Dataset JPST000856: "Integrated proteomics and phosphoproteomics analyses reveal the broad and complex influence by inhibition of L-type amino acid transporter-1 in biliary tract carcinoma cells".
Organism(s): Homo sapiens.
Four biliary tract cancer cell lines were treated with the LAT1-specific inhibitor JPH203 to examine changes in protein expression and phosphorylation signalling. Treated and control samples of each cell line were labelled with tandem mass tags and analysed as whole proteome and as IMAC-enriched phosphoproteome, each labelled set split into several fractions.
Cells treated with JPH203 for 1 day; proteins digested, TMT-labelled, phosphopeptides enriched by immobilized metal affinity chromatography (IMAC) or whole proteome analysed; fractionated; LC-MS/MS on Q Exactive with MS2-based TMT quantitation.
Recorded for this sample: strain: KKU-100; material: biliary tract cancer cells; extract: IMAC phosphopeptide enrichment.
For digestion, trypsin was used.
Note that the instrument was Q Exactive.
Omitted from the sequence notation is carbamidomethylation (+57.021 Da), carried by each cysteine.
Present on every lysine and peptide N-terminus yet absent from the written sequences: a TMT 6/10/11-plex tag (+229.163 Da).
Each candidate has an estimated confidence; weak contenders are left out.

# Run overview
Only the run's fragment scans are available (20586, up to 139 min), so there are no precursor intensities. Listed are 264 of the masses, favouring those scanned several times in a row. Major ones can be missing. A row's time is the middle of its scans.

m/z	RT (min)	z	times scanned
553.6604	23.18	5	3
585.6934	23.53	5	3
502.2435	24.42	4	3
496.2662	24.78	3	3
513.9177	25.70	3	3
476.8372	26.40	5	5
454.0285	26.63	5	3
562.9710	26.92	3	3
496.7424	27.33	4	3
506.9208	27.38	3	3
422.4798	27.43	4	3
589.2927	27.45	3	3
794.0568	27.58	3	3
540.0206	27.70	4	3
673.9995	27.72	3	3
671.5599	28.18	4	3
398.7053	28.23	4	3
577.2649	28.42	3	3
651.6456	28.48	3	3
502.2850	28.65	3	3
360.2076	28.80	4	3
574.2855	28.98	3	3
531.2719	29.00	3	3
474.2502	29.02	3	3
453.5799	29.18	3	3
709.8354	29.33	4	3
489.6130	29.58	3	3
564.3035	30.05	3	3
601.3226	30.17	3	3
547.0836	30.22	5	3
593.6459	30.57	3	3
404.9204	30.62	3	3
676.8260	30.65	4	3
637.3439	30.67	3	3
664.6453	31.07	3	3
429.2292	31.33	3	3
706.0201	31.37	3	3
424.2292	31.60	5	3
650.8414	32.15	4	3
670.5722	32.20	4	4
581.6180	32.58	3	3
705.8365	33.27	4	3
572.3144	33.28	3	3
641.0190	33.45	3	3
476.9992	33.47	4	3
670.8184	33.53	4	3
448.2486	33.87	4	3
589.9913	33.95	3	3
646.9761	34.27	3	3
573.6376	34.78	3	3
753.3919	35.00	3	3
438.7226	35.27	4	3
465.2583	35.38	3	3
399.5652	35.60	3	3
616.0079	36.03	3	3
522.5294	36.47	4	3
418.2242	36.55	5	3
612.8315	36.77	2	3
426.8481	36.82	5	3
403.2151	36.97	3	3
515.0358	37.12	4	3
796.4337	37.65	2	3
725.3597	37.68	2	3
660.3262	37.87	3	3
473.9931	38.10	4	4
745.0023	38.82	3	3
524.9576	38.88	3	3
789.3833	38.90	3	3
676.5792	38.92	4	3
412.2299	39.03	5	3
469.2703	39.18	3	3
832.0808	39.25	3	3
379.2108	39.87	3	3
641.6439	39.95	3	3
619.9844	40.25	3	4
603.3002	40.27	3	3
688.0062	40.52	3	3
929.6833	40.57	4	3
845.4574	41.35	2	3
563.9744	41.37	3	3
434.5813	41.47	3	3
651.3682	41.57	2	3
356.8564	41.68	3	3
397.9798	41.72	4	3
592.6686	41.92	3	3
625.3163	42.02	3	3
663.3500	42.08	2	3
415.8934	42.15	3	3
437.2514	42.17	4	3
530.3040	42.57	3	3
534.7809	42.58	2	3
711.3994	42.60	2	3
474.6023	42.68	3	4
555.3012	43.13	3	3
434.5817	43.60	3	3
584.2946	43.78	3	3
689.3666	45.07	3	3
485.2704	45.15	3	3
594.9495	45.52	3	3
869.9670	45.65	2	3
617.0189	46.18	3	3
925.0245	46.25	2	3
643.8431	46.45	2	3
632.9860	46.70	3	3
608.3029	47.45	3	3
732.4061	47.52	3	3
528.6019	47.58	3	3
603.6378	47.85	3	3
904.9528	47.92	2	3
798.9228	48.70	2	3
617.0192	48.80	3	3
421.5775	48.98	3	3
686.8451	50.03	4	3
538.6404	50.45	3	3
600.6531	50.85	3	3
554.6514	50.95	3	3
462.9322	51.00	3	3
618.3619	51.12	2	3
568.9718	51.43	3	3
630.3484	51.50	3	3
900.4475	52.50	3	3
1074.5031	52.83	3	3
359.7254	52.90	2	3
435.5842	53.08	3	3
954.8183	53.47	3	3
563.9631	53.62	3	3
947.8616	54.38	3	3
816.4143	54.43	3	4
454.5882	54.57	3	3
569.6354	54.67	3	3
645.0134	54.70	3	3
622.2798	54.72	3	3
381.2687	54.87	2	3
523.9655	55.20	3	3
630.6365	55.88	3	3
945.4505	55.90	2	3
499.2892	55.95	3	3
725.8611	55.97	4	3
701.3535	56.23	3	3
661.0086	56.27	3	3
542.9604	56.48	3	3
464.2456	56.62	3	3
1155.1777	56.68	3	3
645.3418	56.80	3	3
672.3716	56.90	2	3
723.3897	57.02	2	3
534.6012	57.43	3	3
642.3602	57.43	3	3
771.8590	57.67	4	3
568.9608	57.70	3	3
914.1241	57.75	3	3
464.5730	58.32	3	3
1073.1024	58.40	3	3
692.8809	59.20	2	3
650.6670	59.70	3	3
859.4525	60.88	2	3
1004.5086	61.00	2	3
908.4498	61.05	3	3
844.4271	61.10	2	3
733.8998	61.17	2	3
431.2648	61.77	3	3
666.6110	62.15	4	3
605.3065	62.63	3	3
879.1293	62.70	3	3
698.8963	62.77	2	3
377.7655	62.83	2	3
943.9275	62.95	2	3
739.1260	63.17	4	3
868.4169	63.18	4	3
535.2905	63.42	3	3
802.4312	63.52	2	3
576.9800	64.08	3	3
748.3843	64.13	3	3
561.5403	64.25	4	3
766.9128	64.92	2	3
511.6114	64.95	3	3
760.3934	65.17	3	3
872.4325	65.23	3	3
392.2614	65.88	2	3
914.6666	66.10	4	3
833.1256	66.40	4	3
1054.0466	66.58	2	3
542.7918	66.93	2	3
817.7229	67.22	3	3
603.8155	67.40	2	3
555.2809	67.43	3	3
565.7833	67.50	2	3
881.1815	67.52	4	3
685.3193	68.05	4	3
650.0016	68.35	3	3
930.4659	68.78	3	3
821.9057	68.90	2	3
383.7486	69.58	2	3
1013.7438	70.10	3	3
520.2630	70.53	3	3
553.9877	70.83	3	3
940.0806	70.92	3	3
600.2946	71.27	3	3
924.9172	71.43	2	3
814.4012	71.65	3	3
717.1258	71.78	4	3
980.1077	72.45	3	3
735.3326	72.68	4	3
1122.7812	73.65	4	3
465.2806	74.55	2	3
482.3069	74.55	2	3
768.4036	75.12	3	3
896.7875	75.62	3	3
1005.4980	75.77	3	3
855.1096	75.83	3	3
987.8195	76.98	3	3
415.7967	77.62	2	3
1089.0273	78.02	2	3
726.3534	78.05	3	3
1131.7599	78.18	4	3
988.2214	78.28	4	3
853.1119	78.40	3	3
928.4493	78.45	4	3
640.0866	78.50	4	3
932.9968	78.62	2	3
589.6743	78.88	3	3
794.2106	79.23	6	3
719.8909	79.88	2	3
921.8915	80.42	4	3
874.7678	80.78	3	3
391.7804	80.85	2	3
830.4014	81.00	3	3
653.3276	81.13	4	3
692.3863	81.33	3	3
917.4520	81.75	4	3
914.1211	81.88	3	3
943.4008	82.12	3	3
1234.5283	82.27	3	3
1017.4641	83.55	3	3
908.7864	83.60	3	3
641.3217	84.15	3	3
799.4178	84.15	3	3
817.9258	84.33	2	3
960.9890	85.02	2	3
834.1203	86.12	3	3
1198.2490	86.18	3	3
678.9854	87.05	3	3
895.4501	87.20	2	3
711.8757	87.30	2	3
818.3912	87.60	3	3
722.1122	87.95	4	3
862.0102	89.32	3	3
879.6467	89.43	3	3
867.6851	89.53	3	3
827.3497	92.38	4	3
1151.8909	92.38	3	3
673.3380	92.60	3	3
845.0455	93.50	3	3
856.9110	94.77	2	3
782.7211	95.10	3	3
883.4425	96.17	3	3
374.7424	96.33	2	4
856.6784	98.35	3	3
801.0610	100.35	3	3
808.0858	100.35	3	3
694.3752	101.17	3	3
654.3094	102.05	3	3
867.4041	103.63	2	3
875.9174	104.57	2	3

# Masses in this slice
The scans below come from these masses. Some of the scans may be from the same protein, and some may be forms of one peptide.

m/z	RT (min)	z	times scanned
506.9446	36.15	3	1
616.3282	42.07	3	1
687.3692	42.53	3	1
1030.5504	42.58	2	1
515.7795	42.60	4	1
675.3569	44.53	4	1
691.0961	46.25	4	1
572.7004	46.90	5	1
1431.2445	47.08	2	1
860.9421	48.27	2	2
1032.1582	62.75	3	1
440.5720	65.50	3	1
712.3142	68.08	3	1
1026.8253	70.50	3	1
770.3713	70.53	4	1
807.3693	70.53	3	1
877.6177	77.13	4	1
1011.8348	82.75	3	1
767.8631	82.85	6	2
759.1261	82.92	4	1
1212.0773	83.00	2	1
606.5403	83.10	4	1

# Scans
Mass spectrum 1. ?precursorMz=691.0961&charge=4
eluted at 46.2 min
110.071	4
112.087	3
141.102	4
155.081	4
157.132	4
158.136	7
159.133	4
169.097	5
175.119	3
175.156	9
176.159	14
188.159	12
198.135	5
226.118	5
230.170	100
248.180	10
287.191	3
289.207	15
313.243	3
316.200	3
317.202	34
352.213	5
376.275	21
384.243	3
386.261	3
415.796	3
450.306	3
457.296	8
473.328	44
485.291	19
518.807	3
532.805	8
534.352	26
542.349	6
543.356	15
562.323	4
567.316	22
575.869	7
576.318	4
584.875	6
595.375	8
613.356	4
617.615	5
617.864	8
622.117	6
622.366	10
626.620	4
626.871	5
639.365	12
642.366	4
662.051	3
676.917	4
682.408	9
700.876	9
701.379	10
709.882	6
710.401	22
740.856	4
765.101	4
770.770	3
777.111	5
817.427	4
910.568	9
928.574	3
Best hit: SPAPGAPTRS[Phospho]PS[Phospho]TPAKS[Phospho]PK
How sure: 55%
Other candidates: SPAPGAPTRS[Phospho]PST[Phospho]PAKS[Phospho]PK 30%
The fragments leave the site open.
Matched peaks, assuming the first:
376.275,y1
473.328,y2
317.202,b1
485.291,b3
639.365,b5
710.401,b6
532.805,b9++
542.349,y3-H3PO4
450.306,y4-H3PO4++
534.352,y6-H3PO4++
584.875,y7-H3PO4++
567.316,b10-H3PO4++
289.207,a1
386.261,a2
457.296,a3
682.408,a6
226.118,internal APG
112.087,immonium R-NH3
230.170,cleaved tag

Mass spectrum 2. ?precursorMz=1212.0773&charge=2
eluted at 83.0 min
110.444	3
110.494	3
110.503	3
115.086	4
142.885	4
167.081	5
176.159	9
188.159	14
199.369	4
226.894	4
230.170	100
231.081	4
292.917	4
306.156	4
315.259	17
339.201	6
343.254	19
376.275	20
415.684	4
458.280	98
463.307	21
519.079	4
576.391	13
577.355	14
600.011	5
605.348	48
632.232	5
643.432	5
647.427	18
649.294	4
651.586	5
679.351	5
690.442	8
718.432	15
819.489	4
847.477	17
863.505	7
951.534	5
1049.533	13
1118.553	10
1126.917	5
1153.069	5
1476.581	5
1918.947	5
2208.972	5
Best hit: LDFIESDS[Phospho]PCSSEALSK
How sure: 85%
Other candidates: LDFIESDSPCS[Phospho]SEALSK 10%
The fragments leave the site open.
Matched peaks, assuming the first:
376.275,y1
463.307,y2
576.391,y3
647.427,y4
863.505,y6
343.254,b1
458.280,b2
605.348,b3
718.432,b4
847.477,b5
1049.533,b7
1118.553,b8-H3PO4
315.259,a1
577.355,a3
690.442,a4
632.232,internal PCSSEA
230.170,cleaved tag

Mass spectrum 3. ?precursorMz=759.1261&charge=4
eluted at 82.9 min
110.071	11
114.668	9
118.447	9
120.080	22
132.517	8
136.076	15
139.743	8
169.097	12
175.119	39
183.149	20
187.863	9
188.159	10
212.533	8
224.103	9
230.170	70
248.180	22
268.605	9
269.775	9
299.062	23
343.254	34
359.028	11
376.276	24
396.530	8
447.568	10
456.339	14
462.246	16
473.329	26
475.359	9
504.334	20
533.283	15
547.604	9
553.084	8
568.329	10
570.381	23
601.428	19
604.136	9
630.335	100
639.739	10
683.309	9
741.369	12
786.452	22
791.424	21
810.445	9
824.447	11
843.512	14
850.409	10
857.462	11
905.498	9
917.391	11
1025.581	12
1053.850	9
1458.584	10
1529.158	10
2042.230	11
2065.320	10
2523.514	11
Best hit: LINSELGS[Phospho]PSRTDPLDGDVQPATWR
How sure: 70%
Other candidates: LINSELGSPS[Phospho]RTDPLDGDVQPATWR 10%; LINSELGSPSRT[Phospho]DPLDGDVQPATWR 10%
The fragments leave the site open.
Matched peaks, assuming the first:
175.119,y1
462.246,y3
533.283,y4
630.335,y5
857.462,y7
343.254,b1
456.339,b2
570.381,b3
786.452,b5
741.369,y6-NH3
1025.581,b8-H3PO4
791.424,b13-H3PO4++
230.170,cleaved tag

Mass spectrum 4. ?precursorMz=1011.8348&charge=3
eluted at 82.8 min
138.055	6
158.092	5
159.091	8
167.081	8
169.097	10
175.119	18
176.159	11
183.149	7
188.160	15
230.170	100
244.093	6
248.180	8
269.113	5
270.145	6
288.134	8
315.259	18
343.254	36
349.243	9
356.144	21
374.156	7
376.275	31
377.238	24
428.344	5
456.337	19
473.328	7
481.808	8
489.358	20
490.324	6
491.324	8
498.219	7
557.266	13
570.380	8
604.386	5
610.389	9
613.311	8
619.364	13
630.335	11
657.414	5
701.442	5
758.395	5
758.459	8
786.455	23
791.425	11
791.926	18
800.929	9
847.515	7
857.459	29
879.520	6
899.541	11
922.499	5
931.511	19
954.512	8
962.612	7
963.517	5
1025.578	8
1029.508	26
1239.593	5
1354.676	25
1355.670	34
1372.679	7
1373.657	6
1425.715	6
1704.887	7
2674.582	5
Best hit: LINSELGS[Phospho]PSRTDPLDGDVQPATWR
How sure: 70%
Other candidates: LINSELGSPSRT[Phospho]DPLDGDVQPATWR 15%; LINSELGSPS[Phospho]RTDPLDGDVQPATWR 15%
The fragments leave the site open.
Matched peaks, assuming the first:
175.119,y1
630.335,y5
758.395,y6
857.459,y7
1029.508,y9
1354.676,y12
343.254,b1
456.337,b2
570.380,b3
657.414,b4
786.455,b5
899.541,b6
158.092,y1-NH3
613.311,y5-NH3
1025.578,b8-H3PO4
791.425,b13-H3PO4++
315.259,a1
428.344,a2
758.459,a5
270.145,internal PAT
498.219,internal PLDGD
557.266,internal PSRTD
159.091,immonium W
230.170,cleaved tag
791.926,b13-H3PO4++ 13C
1355.670,y12 13C

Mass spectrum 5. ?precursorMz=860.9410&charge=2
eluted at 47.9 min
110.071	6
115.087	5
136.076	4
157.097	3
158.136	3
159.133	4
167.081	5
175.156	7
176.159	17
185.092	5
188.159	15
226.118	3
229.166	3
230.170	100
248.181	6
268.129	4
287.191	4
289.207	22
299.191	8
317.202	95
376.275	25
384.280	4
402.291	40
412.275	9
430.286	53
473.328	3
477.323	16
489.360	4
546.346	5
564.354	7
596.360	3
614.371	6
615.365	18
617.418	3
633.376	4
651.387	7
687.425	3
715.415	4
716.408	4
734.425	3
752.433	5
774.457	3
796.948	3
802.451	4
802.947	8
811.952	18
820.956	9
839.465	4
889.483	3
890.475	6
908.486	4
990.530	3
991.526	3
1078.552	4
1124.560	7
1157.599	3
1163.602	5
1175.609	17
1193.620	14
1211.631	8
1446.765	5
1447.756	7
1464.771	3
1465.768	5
Best hit: SLPSTS[Phospho]STSSTK
How sure: 35%
Other candidates: SLPSTSSTS[Phospho]STK 30%; SLPSTSS[Phospho]TSSTK 15%; SLPSTSST[Phospho]SSTK 15%
The fragments leave the site open.
Matched peaks, assuming the first:
376.275,y1
477.323,y2
564.354,y3
651.387,y4
752.433,y5
839.465,y6
317.202,b1
430.286,b2
614.371,b4
715.415,b5
546.346,y3-H2O
633.376,y4-H2O
734.425,y5-H2O
908.486,y7-H3PO4
1193.620,y10-H3PO4
412.275,b2-H2O
596.360,b4-H2O
289.207,a1
402.291,a2
687.425,a5
811.952,prec-H3PO4++
157.097,internal PS-CO
167.081,internal PS-H2O
185.092,internal PS
230.170,cleaved tag

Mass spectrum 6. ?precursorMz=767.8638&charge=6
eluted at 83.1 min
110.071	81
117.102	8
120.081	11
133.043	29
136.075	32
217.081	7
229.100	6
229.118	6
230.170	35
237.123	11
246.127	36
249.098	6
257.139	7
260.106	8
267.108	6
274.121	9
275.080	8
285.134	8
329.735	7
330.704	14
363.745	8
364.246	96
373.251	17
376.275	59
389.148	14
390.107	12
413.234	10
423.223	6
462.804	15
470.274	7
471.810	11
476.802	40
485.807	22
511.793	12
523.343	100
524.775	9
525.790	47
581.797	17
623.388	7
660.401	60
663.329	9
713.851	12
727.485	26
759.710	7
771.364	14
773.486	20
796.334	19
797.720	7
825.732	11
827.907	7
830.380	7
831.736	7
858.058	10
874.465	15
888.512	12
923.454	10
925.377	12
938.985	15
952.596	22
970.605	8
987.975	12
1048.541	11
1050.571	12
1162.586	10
Best hit: AKS[Phospho]PQPPVEEEDEHFDDTVVCLDTYNCDLHFK
How sure: 99%
Matched peaks:
376.275,y1
523.343,y2
660.401,y3
330.704,y3++
773.486,y4
888.512,y5
1048.541,y6
524.775,y6++
1162.586,y7
581.797,y7++
663.329,y8++
713.851,y9++
771.364,y10++
827.907,y11++
329.735,b2++
413.234,b3++
1050.571,b5
525.790,b5++
923.454,b12++
987.975,b13++
830.380,b17+++
727.485,b3-H3PO4
364.246,b3-H3PO4++
952.596,b5-H3PO4
476.802,b5-H3PO4++
623.388,b8-H3PO4++
874.465,b12-H3PO4++
938.985,b13-H3PO4++
217.081,internal DT
229.118,internal VE
246.127,internal CL-CO
249.098,internal EH-H2O
257.139,internal HF-CO
260.106,internal VC
267.108,internal EH
274.121,internal CL
275.080,internal NC
285.134,internal HF
389.148,internal CLD
390.107,internal NCD
423.223,internal PPVE
110.071,immonium H
120.081,immonium F
133.043,immonium C(cam)
136.075,immonium Y
230.170,cleaved tag

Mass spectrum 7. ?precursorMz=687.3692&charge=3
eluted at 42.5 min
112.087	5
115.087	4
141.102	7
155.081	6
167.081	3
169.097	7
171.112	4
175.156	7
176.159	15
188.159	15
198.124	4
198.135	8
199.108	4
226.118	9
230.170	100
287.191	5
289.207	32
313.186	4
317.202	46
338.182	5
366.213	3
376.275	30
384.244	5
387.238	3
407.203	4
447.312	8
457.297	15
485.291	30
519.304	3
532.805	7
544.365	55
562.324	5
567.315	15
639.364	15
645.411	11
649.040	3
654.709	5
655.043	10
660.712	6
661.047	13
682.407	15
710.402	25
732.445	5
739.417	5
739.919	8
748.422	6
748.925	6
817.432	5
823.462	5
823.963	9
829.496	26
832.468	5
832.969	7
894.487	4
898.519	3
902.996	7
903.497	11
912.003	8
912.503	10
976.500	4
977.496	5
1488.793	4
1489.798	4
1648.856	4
Best hit: SPAPGAPTRS[Phospho]PSTPAK
How sure: 98%
Matched peaks:
376.275,y1
447.312,y2
544.365,y3
645.411,y4
732.445,y5
829.496,y6
317.202,b1
485.291,b3
639.364,b5
710.402,b6
532.805,b9++
898.519,y7-H3PO4
739.417,y13-H3PO4++
823.462,y15-H3PO4++
567.315,b10-H3PO4++
289.207,a1
457.297,a3
682.407,a6
654.709,prec-H3PO4+++
141.102,internal PA-CO
155.081,internal PG
169.097,internal PA
171.112,internal PT-CO
199.108,internal PT
226.118,internal APG
112.087,immonium R-NH3
230.170,cleaved tag
655.043,prec-H3PO4+++ 13C
739.919,y13-H3PO4++ 13C
823.963,y15-H3PO4++ 13C

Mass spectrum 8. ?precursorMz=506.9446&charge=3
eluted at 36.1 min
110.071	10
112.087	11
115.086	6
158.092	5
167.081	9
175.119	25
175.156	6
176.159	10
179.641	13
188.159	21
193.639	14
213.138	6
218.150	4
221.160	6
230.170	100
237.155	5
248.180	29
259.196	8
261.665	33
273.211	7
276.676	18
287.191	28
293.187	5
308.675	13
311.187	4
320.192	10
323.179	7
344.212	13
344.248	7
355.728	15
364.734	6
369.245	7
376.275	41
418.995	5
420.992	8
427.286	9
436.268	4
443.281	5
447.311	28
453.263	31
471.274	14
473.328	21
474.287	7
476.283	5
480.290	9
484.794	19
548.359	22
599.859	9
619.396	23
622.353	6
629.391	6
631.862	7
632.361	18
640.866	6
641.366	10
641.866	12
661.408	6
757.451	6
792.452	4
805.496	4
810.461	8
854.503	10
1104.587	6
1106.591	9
Best hit: RM[Oxidation]T[Phospho]SVATAK
How sure: 85%
Matched peaks:
376.275,y1
447.311,y2
548.359,y3
619.396,y4
805.496,y6
193.639,b1++
308.675,b3-H3PO4++
474.287,prec-H3PO4+++
112.087,immonium R-NH3
230.170,cleaved tag

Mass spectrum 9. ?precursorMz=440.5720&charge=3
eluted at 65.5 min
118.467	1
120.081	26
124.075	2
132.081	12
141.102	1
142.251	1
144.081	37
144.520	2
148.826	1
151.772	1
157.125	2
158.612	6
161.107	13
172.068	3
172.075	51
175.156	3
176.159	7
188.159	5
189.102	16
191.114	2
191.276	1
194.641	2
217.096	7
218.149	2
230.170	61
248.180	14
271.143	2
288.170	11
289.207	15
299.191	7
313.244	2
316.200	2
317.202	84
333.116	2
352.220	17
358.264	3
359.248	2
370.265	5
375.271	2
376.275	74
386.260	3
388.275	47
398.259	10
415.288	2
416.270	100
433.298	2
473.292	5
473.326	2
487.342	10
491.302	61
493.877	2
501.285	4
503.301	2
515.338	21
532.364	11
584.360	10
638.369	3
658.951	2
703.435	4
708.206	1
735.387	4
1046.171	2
Best hit: SVVS[Phospho]FDK
How sure: 99%
Matched peaks:
376.275,y1
491.302,y2
638.369,y3
317.202,b1
416.270,b2
515.338,b3
358.264,y1-H2O
359.248,y1-NH3
473.292,y2-H2O
398.259,b2-H2O
584.360,b4-H3PO4
289.207,a1
388.275,a2
487.342,a3
120.081,immonium F
230.170,cleaved tag

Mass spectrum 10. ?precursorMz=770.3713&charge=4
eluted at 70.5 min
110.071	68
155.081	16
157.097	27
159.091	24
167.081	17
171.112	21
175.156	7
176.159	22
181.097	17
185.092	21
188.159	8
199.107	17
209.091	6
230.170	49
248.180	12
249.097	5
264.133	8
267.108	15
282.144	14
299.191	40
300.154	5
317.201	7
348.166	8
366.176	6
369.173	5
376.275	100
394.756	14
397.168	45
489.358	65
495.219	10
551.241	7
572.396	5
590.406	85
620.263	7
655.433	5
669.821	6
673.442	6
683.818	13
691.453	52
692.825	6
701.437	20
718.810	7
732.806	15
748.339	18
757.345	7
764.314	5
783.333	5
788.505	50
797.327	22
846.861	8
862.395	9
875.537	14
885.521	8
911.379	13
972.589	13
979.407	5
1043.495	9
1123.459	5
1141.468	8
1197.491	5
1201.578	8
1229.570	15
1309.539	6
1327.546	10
Best hit: S[Phospho]PGSGSQSSGWHEVEPGMPSPTTLK
How sure: 99%
Matched peaks:
376.275,y1
489.358,y2
590.406,y3
691.453,y4
788.505,y5
394.756,y5++
875.537,y6
972.589,y7
397.168,b1
551.241,b3
1141.468,b10
1327.546,b11
732.806,b12++
797.327,b13++
846.861,b14++
911.379,b15++
572.396,y3-H2O
673.442,y4-H2O
620.263,b4-H2O
764.314,b6-H2O
979.407,b8-H2O
1043.495,b10-H3PO4
1123.459,b10-H2O
1229.570,b11-H3PO4
1309.539,b11-H2O
683.818,b12-H3PO4++
748.339,b13-H3PO4++
862.395,b15-H3PO4++
369.173,a1
155.081,internal PG
157.097,internal PS-CO
167.081,internal PS-H2O
171.112,internal PT-CO
181.097,internal PT-H2O
185.092,internal PS
199.107,internal PT
249.097,internal HE-H2O
264.133,internal PSP-H2O
267.108,internal HE
282.144,internal PSP
300.154,internal PTT
348.166,internal HEV-H2O
366.176,internal HEV
495.219,internal HEVE
110.071,immonium H
159.091,immonium W
230.170,cleaved tag

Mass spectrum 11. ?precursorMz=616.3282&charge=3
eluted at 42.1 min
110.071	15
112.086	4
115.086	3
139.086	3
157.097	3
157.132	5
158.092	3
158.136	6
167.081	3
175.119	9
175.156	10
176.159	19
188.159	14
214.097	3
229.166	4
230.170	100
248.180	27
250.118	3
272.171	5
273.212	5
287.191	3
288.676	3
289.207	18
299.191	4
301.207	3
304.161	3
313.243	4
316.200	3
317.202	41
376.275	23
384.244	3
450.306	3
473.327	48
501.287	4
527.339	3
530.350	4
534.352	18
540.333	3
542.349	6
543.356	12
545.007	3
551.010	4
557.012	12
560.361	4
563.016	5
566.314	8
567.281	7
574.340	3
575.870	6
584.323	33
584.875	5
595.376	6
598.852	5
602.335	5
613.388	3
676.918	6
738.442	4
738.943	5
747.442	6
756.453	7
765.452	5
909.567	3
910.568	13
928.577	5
Best hit: SPST[Phospho]PAKS[Phospho]PK
How sure: 85%
Other candidates: SPS[Phospho]TPAKS[Phospho]PK 10%
The fragments leave the site open.
Matched peaks, assuming the first:
376.275,y1
473.327,y2
317.202,b1
501.287,b3
542.349,y3-H3PO4
450.306,y4-H3PO4++
534.352,y6-H3PO4++
574.340,y6-H2O++
584.323,b4-H3PO4
289.207,a1
230.170,cleaved tag

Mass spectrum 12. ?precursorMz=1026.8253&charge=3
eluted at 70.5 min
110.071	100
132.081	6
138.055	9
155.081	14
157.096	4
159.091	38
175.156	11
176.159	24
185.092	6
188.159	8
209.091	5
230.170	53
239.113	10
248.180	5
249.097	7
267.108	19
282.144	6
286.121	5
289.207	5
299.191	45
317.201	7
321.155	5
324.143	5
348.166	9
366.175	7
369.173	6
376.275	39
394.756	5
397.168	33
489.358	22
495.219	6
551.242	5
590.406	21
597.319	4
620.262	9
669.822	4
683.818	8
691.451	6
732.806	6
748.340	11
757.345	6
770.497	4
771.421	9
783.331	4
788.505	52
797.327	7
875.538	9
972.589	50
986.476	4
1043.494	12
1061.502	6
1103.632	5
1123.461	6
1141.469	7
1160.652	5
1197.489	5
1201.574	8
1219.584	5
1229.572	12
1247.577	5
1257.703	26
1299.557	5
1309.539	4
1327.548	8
The same neutral mass as scan 10, in a different charge state and at about the same time. Recurring here: scan 10's y1, y2, y3, y4, y5, y5++, y6 and y7.
Best hit: S[Phospho]PGSGSQSSGWHEVEPGMPSPTTLK
How sure: 99%
Matched peaks:
376.275,y1
489.358,y2
590.406,y3
691.451,y4
788.505,y5
394.756,y5++
875.538,y6
972.589,y7
1103.632,y8
1160.652,y9
1257.703,y10
397.168,b1
551.242,b3
1141.469,b10
1327.548,b11
732.806,b12++
797.327,b13++
770.497,y5-H2O
620.262,b4-H2O
597.319,b5-H3PO4
986.476,b9-H3PO4
1043.494,b10-H3PO4
1123.461,b10-H2O
1229.572,b11-H3PO4
1309.539,b11-H2O
683.818,b12-H3PO4++
748.340,b13-H3PO4++
369.173,a1
1299.557,a11
155.081,internal PG
157.096,internal PS-CO
185.092,internal PS
239.113,internal HE-CO
249.097,internal HE-H2O
267.108,internal HE
282.144,internal PSP
286.121,internal PGM
324.143,internal WH
348.166,internal HEV-H2O
366.175,internal HEV
495.219,internal HEVE
110.071,immonium H
159.091,immonium W
230.170,cleaved tag

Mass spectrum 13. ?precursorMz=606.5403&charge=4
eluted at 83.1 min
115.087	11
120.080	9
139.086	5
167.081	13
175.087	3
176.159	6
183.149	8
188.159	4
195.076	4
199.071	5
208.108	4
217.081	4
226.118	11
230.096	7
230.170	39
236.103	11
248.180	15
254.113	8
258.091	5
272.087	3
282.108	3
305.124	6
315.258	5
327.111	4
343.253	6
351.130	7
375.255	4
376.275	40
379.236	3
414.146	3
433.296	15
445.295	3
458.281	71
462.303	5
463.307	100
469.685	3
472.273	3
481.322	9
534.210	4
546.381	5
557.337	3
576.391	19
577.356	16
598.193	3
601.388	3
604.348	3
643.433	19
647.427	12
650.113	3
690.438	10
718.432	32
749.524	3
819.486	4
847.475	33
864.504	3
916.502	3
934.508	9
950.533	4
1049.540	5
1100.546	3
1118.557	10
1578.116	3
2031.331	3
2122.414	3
Same neutral mass as scan 2, in a different charge state and at about the same time. Shared peaks include scan 2's b2, b4, b5, b7, y1, y2, y3 and y4.
Best hit: LDFIESDS[Phospho]PCSSEALSK
How sure: 98%
Matched peaks:
376.275,y1
463.307,y2
576.391,y3
647.427,y4
950.533,y7
343.253,b1
458.281,b2
718.432,b4
847.475,b5
934.508,b6
1049.540,b7
445.295,y2-H2O
916.502,b6-H2O
1118.557,b8-H3PO4
315.258,a1
577.356,a3
690.438,a4
819.486,a5
199.071,internal ES-H2O
217.081,internal ES
230.096,internal PC-CO
258.091,internal PC
120.080,immonium F
230.170,cleaved tag

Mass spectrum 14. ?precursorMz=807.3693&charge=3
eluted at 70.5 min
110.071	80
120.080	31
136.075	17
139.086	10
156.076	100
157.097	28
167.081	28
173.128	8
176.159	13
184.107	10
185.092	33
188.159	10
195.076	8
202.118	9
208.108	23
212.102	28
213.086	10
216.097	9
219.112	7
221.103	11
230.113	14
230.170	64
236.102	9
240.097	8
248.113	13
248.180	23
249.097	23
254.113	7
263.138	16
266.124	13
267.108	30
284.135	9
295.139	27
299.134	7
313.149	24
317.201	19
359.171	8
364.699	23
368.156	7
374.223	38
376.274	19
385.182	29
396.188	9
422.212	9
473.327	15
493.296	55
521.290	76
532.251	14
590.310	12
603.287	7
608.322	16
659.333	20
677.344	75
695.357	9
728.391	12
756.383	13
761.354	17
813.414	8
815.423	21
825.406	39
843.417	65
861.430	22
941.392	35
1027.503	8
Best hit: SGFSSPS[Phospho]PSQTSSLGTAFTQH
How sure: 40%
Other candidates: SGFSS[Phospho]PSPSQTSSLGTAFTQH 40%; SGFSSPSPSQTSS[Phospho]LGTAFTQH 5%
The fragments leave the site open.
Matched peaks, assuming the first:
156.076,y1
284.135,y2
385.182,y3
532.251,y4
603.287,y5
761.354,y7
317.201,b1
374.223,b2
521.290,b3
608.322,b4
695.357,b5
266.124,y2-H2O
267.108,y2-NH3
368.156,y3-NH3
590.310,b4-H2O
677.344,b5-H2O
861.430,b7-H3PO4
941.392,b7-H2O
493.296,a3
157.097,internal SP-CO
167.081,internal SP-H2O
185.092,internal SP
202.118,internal QT-CO
212.102,internal QT-H2O
216.097,internal SQ
219.112,internal AF
230.113,internal QT
295.139,internal PSQ-H2O
313.149,internal PSQ
110.071,immonium H
120.080,immonium F
230.170,cleaved tag

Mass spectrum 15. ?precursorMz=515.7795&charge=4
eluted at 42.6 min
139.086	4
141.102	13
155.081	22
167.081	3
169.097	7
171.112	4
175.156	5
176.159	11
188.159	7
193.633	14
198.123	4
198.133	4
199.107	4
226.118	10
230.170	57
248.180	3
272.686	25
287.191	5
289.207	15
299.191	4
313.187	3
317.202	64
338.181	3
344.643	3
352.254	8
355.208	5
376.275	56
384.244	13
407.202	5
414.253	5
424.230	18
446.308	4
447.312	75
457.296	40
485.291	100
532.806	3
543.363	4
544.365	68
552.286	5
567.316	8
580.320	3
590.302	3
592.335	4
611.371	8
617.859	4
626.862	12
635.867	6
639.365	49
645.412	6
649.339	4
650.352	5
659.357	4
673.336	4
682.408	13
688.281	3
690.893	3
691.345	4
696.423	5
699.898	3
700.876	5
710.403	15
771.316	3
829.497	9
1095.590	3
Same neutral mass as scan 7, in a different charge state and at about the same time. The peaks in common include that scan's b5, b6, b9++, y1, y2, y3, y4 and y6.
Best hit: SPAPGAPTRS[Phospho]PSTPAK
How sure: 95%
Other candidates: SPAPGAPT[Phospho]RSPSTPAK 5%
The fragments leave the site open.
Matched peaks, assuming the first:
376.275,y1
447.312,y2
544.365,y3
272.686,y3++
645.412,y4
829.497,y6
317.202,b1
414.253,b2
485.291,b3
639.365,b5
710.403,b6
532.806,b9++
626.862,y10-H3PO4++
690.893,y12-H3PO4++
567.316,b10-H3PO4++
659.357,b12-H3PO4++
289.207,a1
457.296,a3
611.371,a5
682.408,a6
141.102,internal PA-CO
155.081,internal PG
169.097,internal PA
171.112,internal PT-CO
199.107,internal PT
226.118,internal APG
355.208,internal PTR
580.320,internal PGAPTR
230.170,cleaved tag

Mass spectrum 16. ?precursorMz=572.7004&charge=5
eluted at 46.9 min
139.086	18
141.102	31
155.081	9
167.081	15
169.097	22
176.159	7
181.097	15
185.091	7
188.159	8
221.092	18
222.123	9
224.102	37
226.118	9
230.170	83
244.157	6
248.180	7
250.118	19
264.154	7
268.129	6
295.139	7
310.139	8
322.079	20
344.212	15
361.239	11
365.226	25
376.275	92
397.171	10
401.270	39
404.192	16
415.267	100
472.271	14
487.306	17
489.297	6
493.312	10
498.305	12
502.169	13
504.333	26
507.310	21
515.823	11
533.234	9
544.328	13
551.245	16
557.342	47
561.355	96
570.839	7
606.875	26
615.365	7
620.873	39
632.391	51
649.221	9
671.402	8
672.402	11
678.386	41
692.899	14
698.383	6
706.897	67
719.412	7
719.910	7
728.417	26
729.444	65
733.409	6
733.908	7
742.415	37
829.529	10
Best hit: NQKPSQVNGAPGS[Phospho]PTEPAGQK
How sure: 75%
Other candidates: NQKPSQVNGAPGSPT[Phospho]EPAGQK 15%
The fragments leave the site open.
Matched peaks, assuming the first:
376.275,y1
504.333,y2
561.355,y3
632.391,y4
729.444,y5
365.226,y5++
344.212,b1
472.271,b2
829.529,b3
415.267,b3++
507.310,b5++
620.873,b7++
487.306,y2-NH3
244.157,y2-NH3++
544.328,y3-NH3
615.365,y4-NH3
498.305,b5-H2O++
733.409,b10-NH3++
141.102,internal AP-CO
155.081,internal PG
167.081,internal PS-H2O
169.097,internal AP
185.091,internal PS
226.118,internal GAP
322.079,internal PGS[Phospho]
649.221,internal PGS[Phospho]PTE
230.170,cleaved tag
733.908,b10-NH3++ 13C

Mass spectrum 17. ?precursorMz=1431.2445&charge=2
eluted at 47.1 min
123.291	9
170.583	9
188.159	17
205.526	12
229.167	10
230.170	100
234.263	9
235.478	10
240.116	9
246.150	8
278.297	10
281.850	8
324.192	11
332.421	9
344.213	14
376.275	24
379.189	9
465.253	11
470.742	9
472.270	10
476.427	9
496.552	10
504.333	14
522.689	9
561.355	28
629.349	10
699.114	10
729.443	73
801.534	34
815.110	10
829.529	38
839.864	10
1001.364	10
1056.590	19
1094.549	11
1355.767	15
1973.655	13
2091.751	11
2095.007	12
Best hit: NQKPSQVNGAPGS[Phospho]PTEPAGQK selected as M+2
How sure: 40%
Other candidates: NQKPS[Phospho]QVN[Deamidated]GAPGSPTEPAGQK selected as M+1 35%; NQKPS[Phospho]QVNGAPGSPTEPAGQK selected as M+2 10%
Matched peaks, assuming the first:
376.275,y1
504.333,y2
561.355,y3
729.443,y5
1056.590,y8
344.213,b1
472.270,b2
829.529,b3
801.534,a3
230.170,cleaved tag

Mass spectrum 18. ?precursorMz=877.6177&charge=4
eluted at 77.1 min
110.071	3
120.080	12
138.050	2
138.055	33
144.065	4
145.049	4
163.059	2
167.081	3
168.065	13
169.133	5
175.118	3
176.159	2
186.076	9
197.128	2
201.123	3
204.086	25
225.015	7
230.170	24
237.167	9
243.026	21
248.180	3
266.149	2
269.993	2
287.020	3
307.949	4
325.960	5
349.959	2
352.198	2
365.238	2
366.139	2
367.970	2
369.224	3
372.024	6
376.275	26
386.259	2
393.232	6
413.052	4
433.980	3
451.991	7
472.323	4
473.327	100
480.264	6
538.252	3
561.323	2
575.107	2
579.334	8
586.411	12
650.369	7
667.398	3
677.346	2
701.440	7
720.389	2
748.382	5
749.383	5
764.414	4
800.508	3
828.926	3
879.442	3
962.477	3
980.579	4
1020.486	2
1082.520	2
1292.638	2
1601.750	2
Best hit: not identified

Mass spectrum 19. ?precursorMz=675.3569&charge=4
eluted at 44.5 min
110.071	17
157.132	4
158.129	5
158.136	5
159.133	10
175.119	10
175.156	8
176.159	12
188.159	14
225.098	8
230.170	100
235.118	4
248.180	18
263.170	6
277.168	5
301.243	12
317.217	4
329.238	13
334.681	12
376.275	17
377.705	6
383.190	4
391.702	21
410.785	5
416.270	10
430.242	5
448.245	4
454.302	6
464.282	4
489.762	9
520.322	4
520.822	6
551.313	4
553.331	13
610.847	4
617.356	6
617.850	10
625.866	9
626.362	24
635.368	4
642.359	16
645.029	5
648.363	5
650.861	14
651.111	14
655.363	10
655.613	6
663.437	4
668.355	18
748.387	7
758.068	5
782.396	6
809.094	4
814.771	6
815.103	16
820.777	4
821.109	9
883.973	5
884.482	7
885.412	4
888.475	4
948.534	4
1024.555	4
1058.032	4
Best hit: VSHDNLTVERDES[Phospho]SSKK
How sure: 60%
Other candidates: VSHDNLTVERDESS[Phospho]SKK 20%; VSHDNLT[Phospho]VERDESSSKK 15%
The fragments leave the site open.
Matched peaks, assuming the first:
376.275,y1
410.785,y3++
454.302,y4++
329.238,b1
416.270,b2
553.331,b3
277.168,b3++
668.355,b4
334.681,b4++
782.396,b5
391.702,b5++
448.245,b6++
748.387,b11++
610.847,y7-H3PO4++
1024.555,y14-H3PO4++
383.190,b5-NH3++
489.762,b7-H2O++
301.243,a1
650.861,prec-H3PO4++++
110.071,immonium H
230.170,cleaved tag
651.111,prec-H3PO4++++ 13C

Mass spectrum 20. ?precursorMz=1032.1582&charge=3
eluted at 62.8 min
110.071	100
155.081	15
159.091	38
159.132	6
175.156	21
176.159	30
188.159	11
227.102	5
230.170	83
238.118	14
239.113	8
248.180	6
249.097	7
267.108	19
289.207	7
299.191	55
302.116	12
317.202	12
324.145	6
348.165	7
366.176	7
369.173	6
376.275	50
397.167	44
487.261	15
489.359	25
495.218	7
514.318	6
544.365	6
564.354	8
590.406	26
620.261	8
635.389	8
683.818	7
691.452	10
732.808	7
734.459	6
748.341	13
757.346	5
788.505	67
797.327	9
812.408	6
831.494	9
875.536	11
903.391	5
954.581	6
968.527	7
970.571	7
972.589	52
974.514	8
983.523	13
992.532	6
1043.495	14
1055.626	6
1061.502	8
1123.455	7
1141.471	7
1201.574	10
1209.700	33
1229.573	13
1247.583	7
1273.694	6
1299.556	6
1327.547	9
Against scan 10, this peptide measures about 16.00 Da heavier. Shared peaks include scan 10's b13++, y1, y2, y3, y4, y5, y6 and y7.
Best hit: S[Phospho]PGSGSQSSGWHEVEPGM[Oxidation]PSPTTLK
How sure: 95%
Matched peaks:
376.275,y1
489.359,y2
590.406,y3
691.452,y4
788.505,y5
875.536,y6
972.589,y7
1273.694,y10
397.167,b1
1141.471,b10
1327.547,b11
732.808,b12++
797.327,b13++
954.581,y7-H2O
1055.626,y8-CH4SO
1209.700,y10-CH4SO
620.261,b4-H2O
812.408,b7-H3PO4
1043.495,b10-H3PO4
1123.455,b10-H2O
1229.573,b11-H3PO4
683.818,b12-H3PO4++
748.341,b13-H3PO4++
369.173,a1
1299.556,a11
155.081,internal PG
227.102,internal EP
239.113,internal HE-CO
249.097,internal HE-H2O
267.108,internal HE
302.116,internal PGM[Oxidation]
324.145,internal WH
348.165,internal HEV-H2O
366.176,internal HEV
495.218,internal HEVE
110.071,immonium H
159.091,immonium W
230.170,cleaved tag

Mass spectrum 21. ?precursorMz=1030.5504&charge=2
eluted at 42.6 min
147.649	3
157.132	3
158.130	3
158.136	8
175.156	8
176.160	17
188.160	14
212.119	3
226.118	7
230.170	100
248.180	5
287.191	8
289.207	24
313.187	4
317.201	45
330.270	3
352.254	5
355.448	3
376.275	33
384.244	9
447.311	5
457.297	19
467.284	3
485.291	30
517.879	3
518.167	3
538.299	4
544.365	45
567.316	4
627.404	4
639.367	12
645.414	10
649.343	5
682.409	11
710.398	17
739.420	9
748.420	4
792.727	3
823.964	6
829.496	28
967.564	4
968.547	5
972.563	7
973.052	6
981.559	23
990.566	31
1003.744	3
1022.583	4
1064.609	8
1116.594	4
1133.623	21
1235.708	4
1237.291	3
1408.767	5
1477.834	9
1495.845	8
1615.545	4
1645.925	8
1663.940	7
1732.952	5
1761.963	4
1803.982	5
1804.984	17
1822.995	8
Same neutral mass as scan 7, in a different charge state and at about the same time. Shared peaks include scan 7's b3, b5, b6, y1, y2, y3, y4 and y6.
Best hit: SPAPGAPTRS[Phospho]PSTPAK
How sure: 98%
Matched peaks:
376.275,y1
447.311,y2
544.365,y3
645.414,y4
829.496,y6
317.201,b1
485.291,b3
639.367,b5
710.398,b6
1064.609,b9
627.404,y4-H2O
1477.834,y13-H3PO4
739.420,y13-H3PO4++
1645.925,y15-H3PO4
467.284,b3-H2O
1133.623,b10-H3PO4
567.316,b10-H3PO4++
289.207,a1
457.297,a3
682.409,a6
981.559,prec-H3PO4++
226.118,internal APG
230.170,cleaved tag

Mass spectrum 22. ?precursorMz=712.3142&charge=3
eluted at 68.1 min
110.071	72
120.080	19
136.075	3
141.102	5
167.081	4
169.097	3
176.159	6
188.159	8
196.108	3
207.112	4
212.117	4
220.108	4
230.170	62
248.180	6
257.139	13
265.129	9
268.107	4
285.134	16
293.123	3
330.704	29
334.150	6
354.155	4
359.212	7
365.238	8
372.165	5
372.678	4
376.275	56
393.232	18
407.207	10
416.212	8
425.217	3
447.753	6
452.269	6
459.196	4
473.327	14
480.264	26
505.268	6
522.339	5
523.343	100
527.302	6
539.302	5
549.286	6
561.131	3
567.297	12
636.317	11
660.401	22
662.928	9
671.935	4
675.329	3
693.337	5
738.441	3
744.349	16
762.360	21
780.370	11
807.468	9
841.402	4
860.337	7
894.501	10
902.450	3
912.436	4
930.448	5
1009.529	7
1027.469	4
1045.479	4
Best hit: YSSS[Phospho]GS[Phospho]PANSFHFK selected as M+1
How sure: 75%
Other candidates: YSS[Phospho]SGS[Phospho]PANSFHFK selected as M+1 15%
The fragments leave the site open.
Matched peaks, assuming the first:
376.275,y1
523.343,y2
660.401,y3
330.704,y3++
807.468,y4
894.501,y5
447.753,y5++
393.232,b1
480.264,b2
567.297,b3
549.286,b3-H2O
636.317,b4-H3PO4
693.337,b5-H3PO4
860.337,b6-H3PO4
365.238,a1
452.269,a2
539.302,a3
141.102,internal PA-CO
169.097,internal PA
257.139,internal FH-CO
285.134,internal FH
354.155,internal SFH-H2O
372.165,internal SFH
110.071,immonium H
120.080,immonium F
136.075,immonium Y
230.170,cleaved tag

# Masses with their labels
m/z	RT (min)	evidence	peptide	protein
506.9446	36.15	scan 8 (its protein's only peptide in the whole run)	RM[Oxidation]T[Phospho]SVATAK	LRP6 (rests on one peptide)
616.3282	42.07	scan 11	SPST[Phospho]PAKS[Phospho]PK (site uncertain)	MYBBP1A
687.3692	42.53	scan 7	SPAPGAPTRS[Phospho]PSTPAK	MYBBP1A
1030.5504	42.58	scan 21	SPAPGAPTRS[Phospho]PSTPAK	MYBBP1A
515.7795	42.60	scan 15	SPAPGAPTRS[Phospho]PSTPAK (site uncertain)	MYBBP1A
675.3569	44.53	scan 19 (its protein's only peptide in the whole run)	VSHDNLTVERDES[Phospho]SSKK (site uncertain)	MID1 (rests on one peptide)
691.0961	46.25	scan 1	SPAPGAPTRS[Phospho]PS[Phospho]TPAKS[Phospho]PK (site uncertain)	MYBBP1A
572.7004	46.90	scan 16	NQKPSQVNGAPGS[Phospho]PTEPAGQK (site uncertain)	MYBBP1A
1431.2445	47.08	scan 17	NQKPSQVNGAPGS[Phospho]PTEPAGQK selected as M+2 (modification uncertain)	MYBBP1A
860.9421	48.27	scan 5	SLPSTS[Phospho]STSSTK (site uncertain)	NFIA
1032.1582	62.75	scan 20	S[Phospho]PGSGSQSSGWHEVEPGM[Oxidation]PSPTTLK	NFIA
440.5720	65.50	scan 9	SVVS[Phospho]FDK	SAFB
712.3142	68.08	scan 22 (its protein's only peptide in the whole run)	YSSS[Phospho]GS[Phospho]PANSFHFK selected as M+1 (site uncertain)	EEF2K (rests on one peptide)
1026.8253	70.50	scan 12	S[Phospho]PGSGSQSSGWHEVEPGMPSPTTLK	NFIA
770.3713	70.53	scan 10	S[Phospho]PGSGSQSSGWHEVEPGMPSPTTLK	NFIA
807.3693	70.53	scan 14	SGFSSPS[Phospho]PSQTSSLGTAFTQH (site uncertain)	NFIA
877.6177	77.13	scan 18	not assigned	-
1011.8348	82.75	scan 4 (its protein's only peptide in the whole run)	LINSELGS[Phospho]PSRTDPLDGDVQPATWR (site uncertain)	HGSNAT (rests on one peptide)
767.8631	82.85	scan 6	AKS[Phospho]PQPPVEEEDEHFDDTVVCLDTYNCDLHFK	HNRNPU
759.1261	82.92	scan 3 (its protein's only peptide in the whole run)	LINSELGS[Phospho]PSRTDPLDGDVQPATWR (site uncertain)	HGSNAT (rests on one peptide)
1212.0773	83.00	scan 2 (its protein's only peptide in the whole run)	LDFIESDS[Phospho]PCSSEALSK (site uncertain)	EIF4G3 (rests on one peptide)
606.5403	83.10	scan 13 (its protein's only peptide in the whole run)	LDFIESDS[Phospho]PCSSEALSK	EIF4G3 (rests on one peptide)

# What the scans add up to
- Scans 1, 7, 11, 15, 16, 17 and 21: 4 peptides of Myb-binding protein 1A (MYBBP1A, Q9BQG0). These scans cover residues 1232-1250 and 1255-1275 of its 1328 residues.
- Scans 5, 10, 12, 14 and 20: 3 peptides of Nuclear factor 1 A-type (NFIA, Q12857). These scans cover residues 265-276, 300-324 and 329-349 of its 509 residues.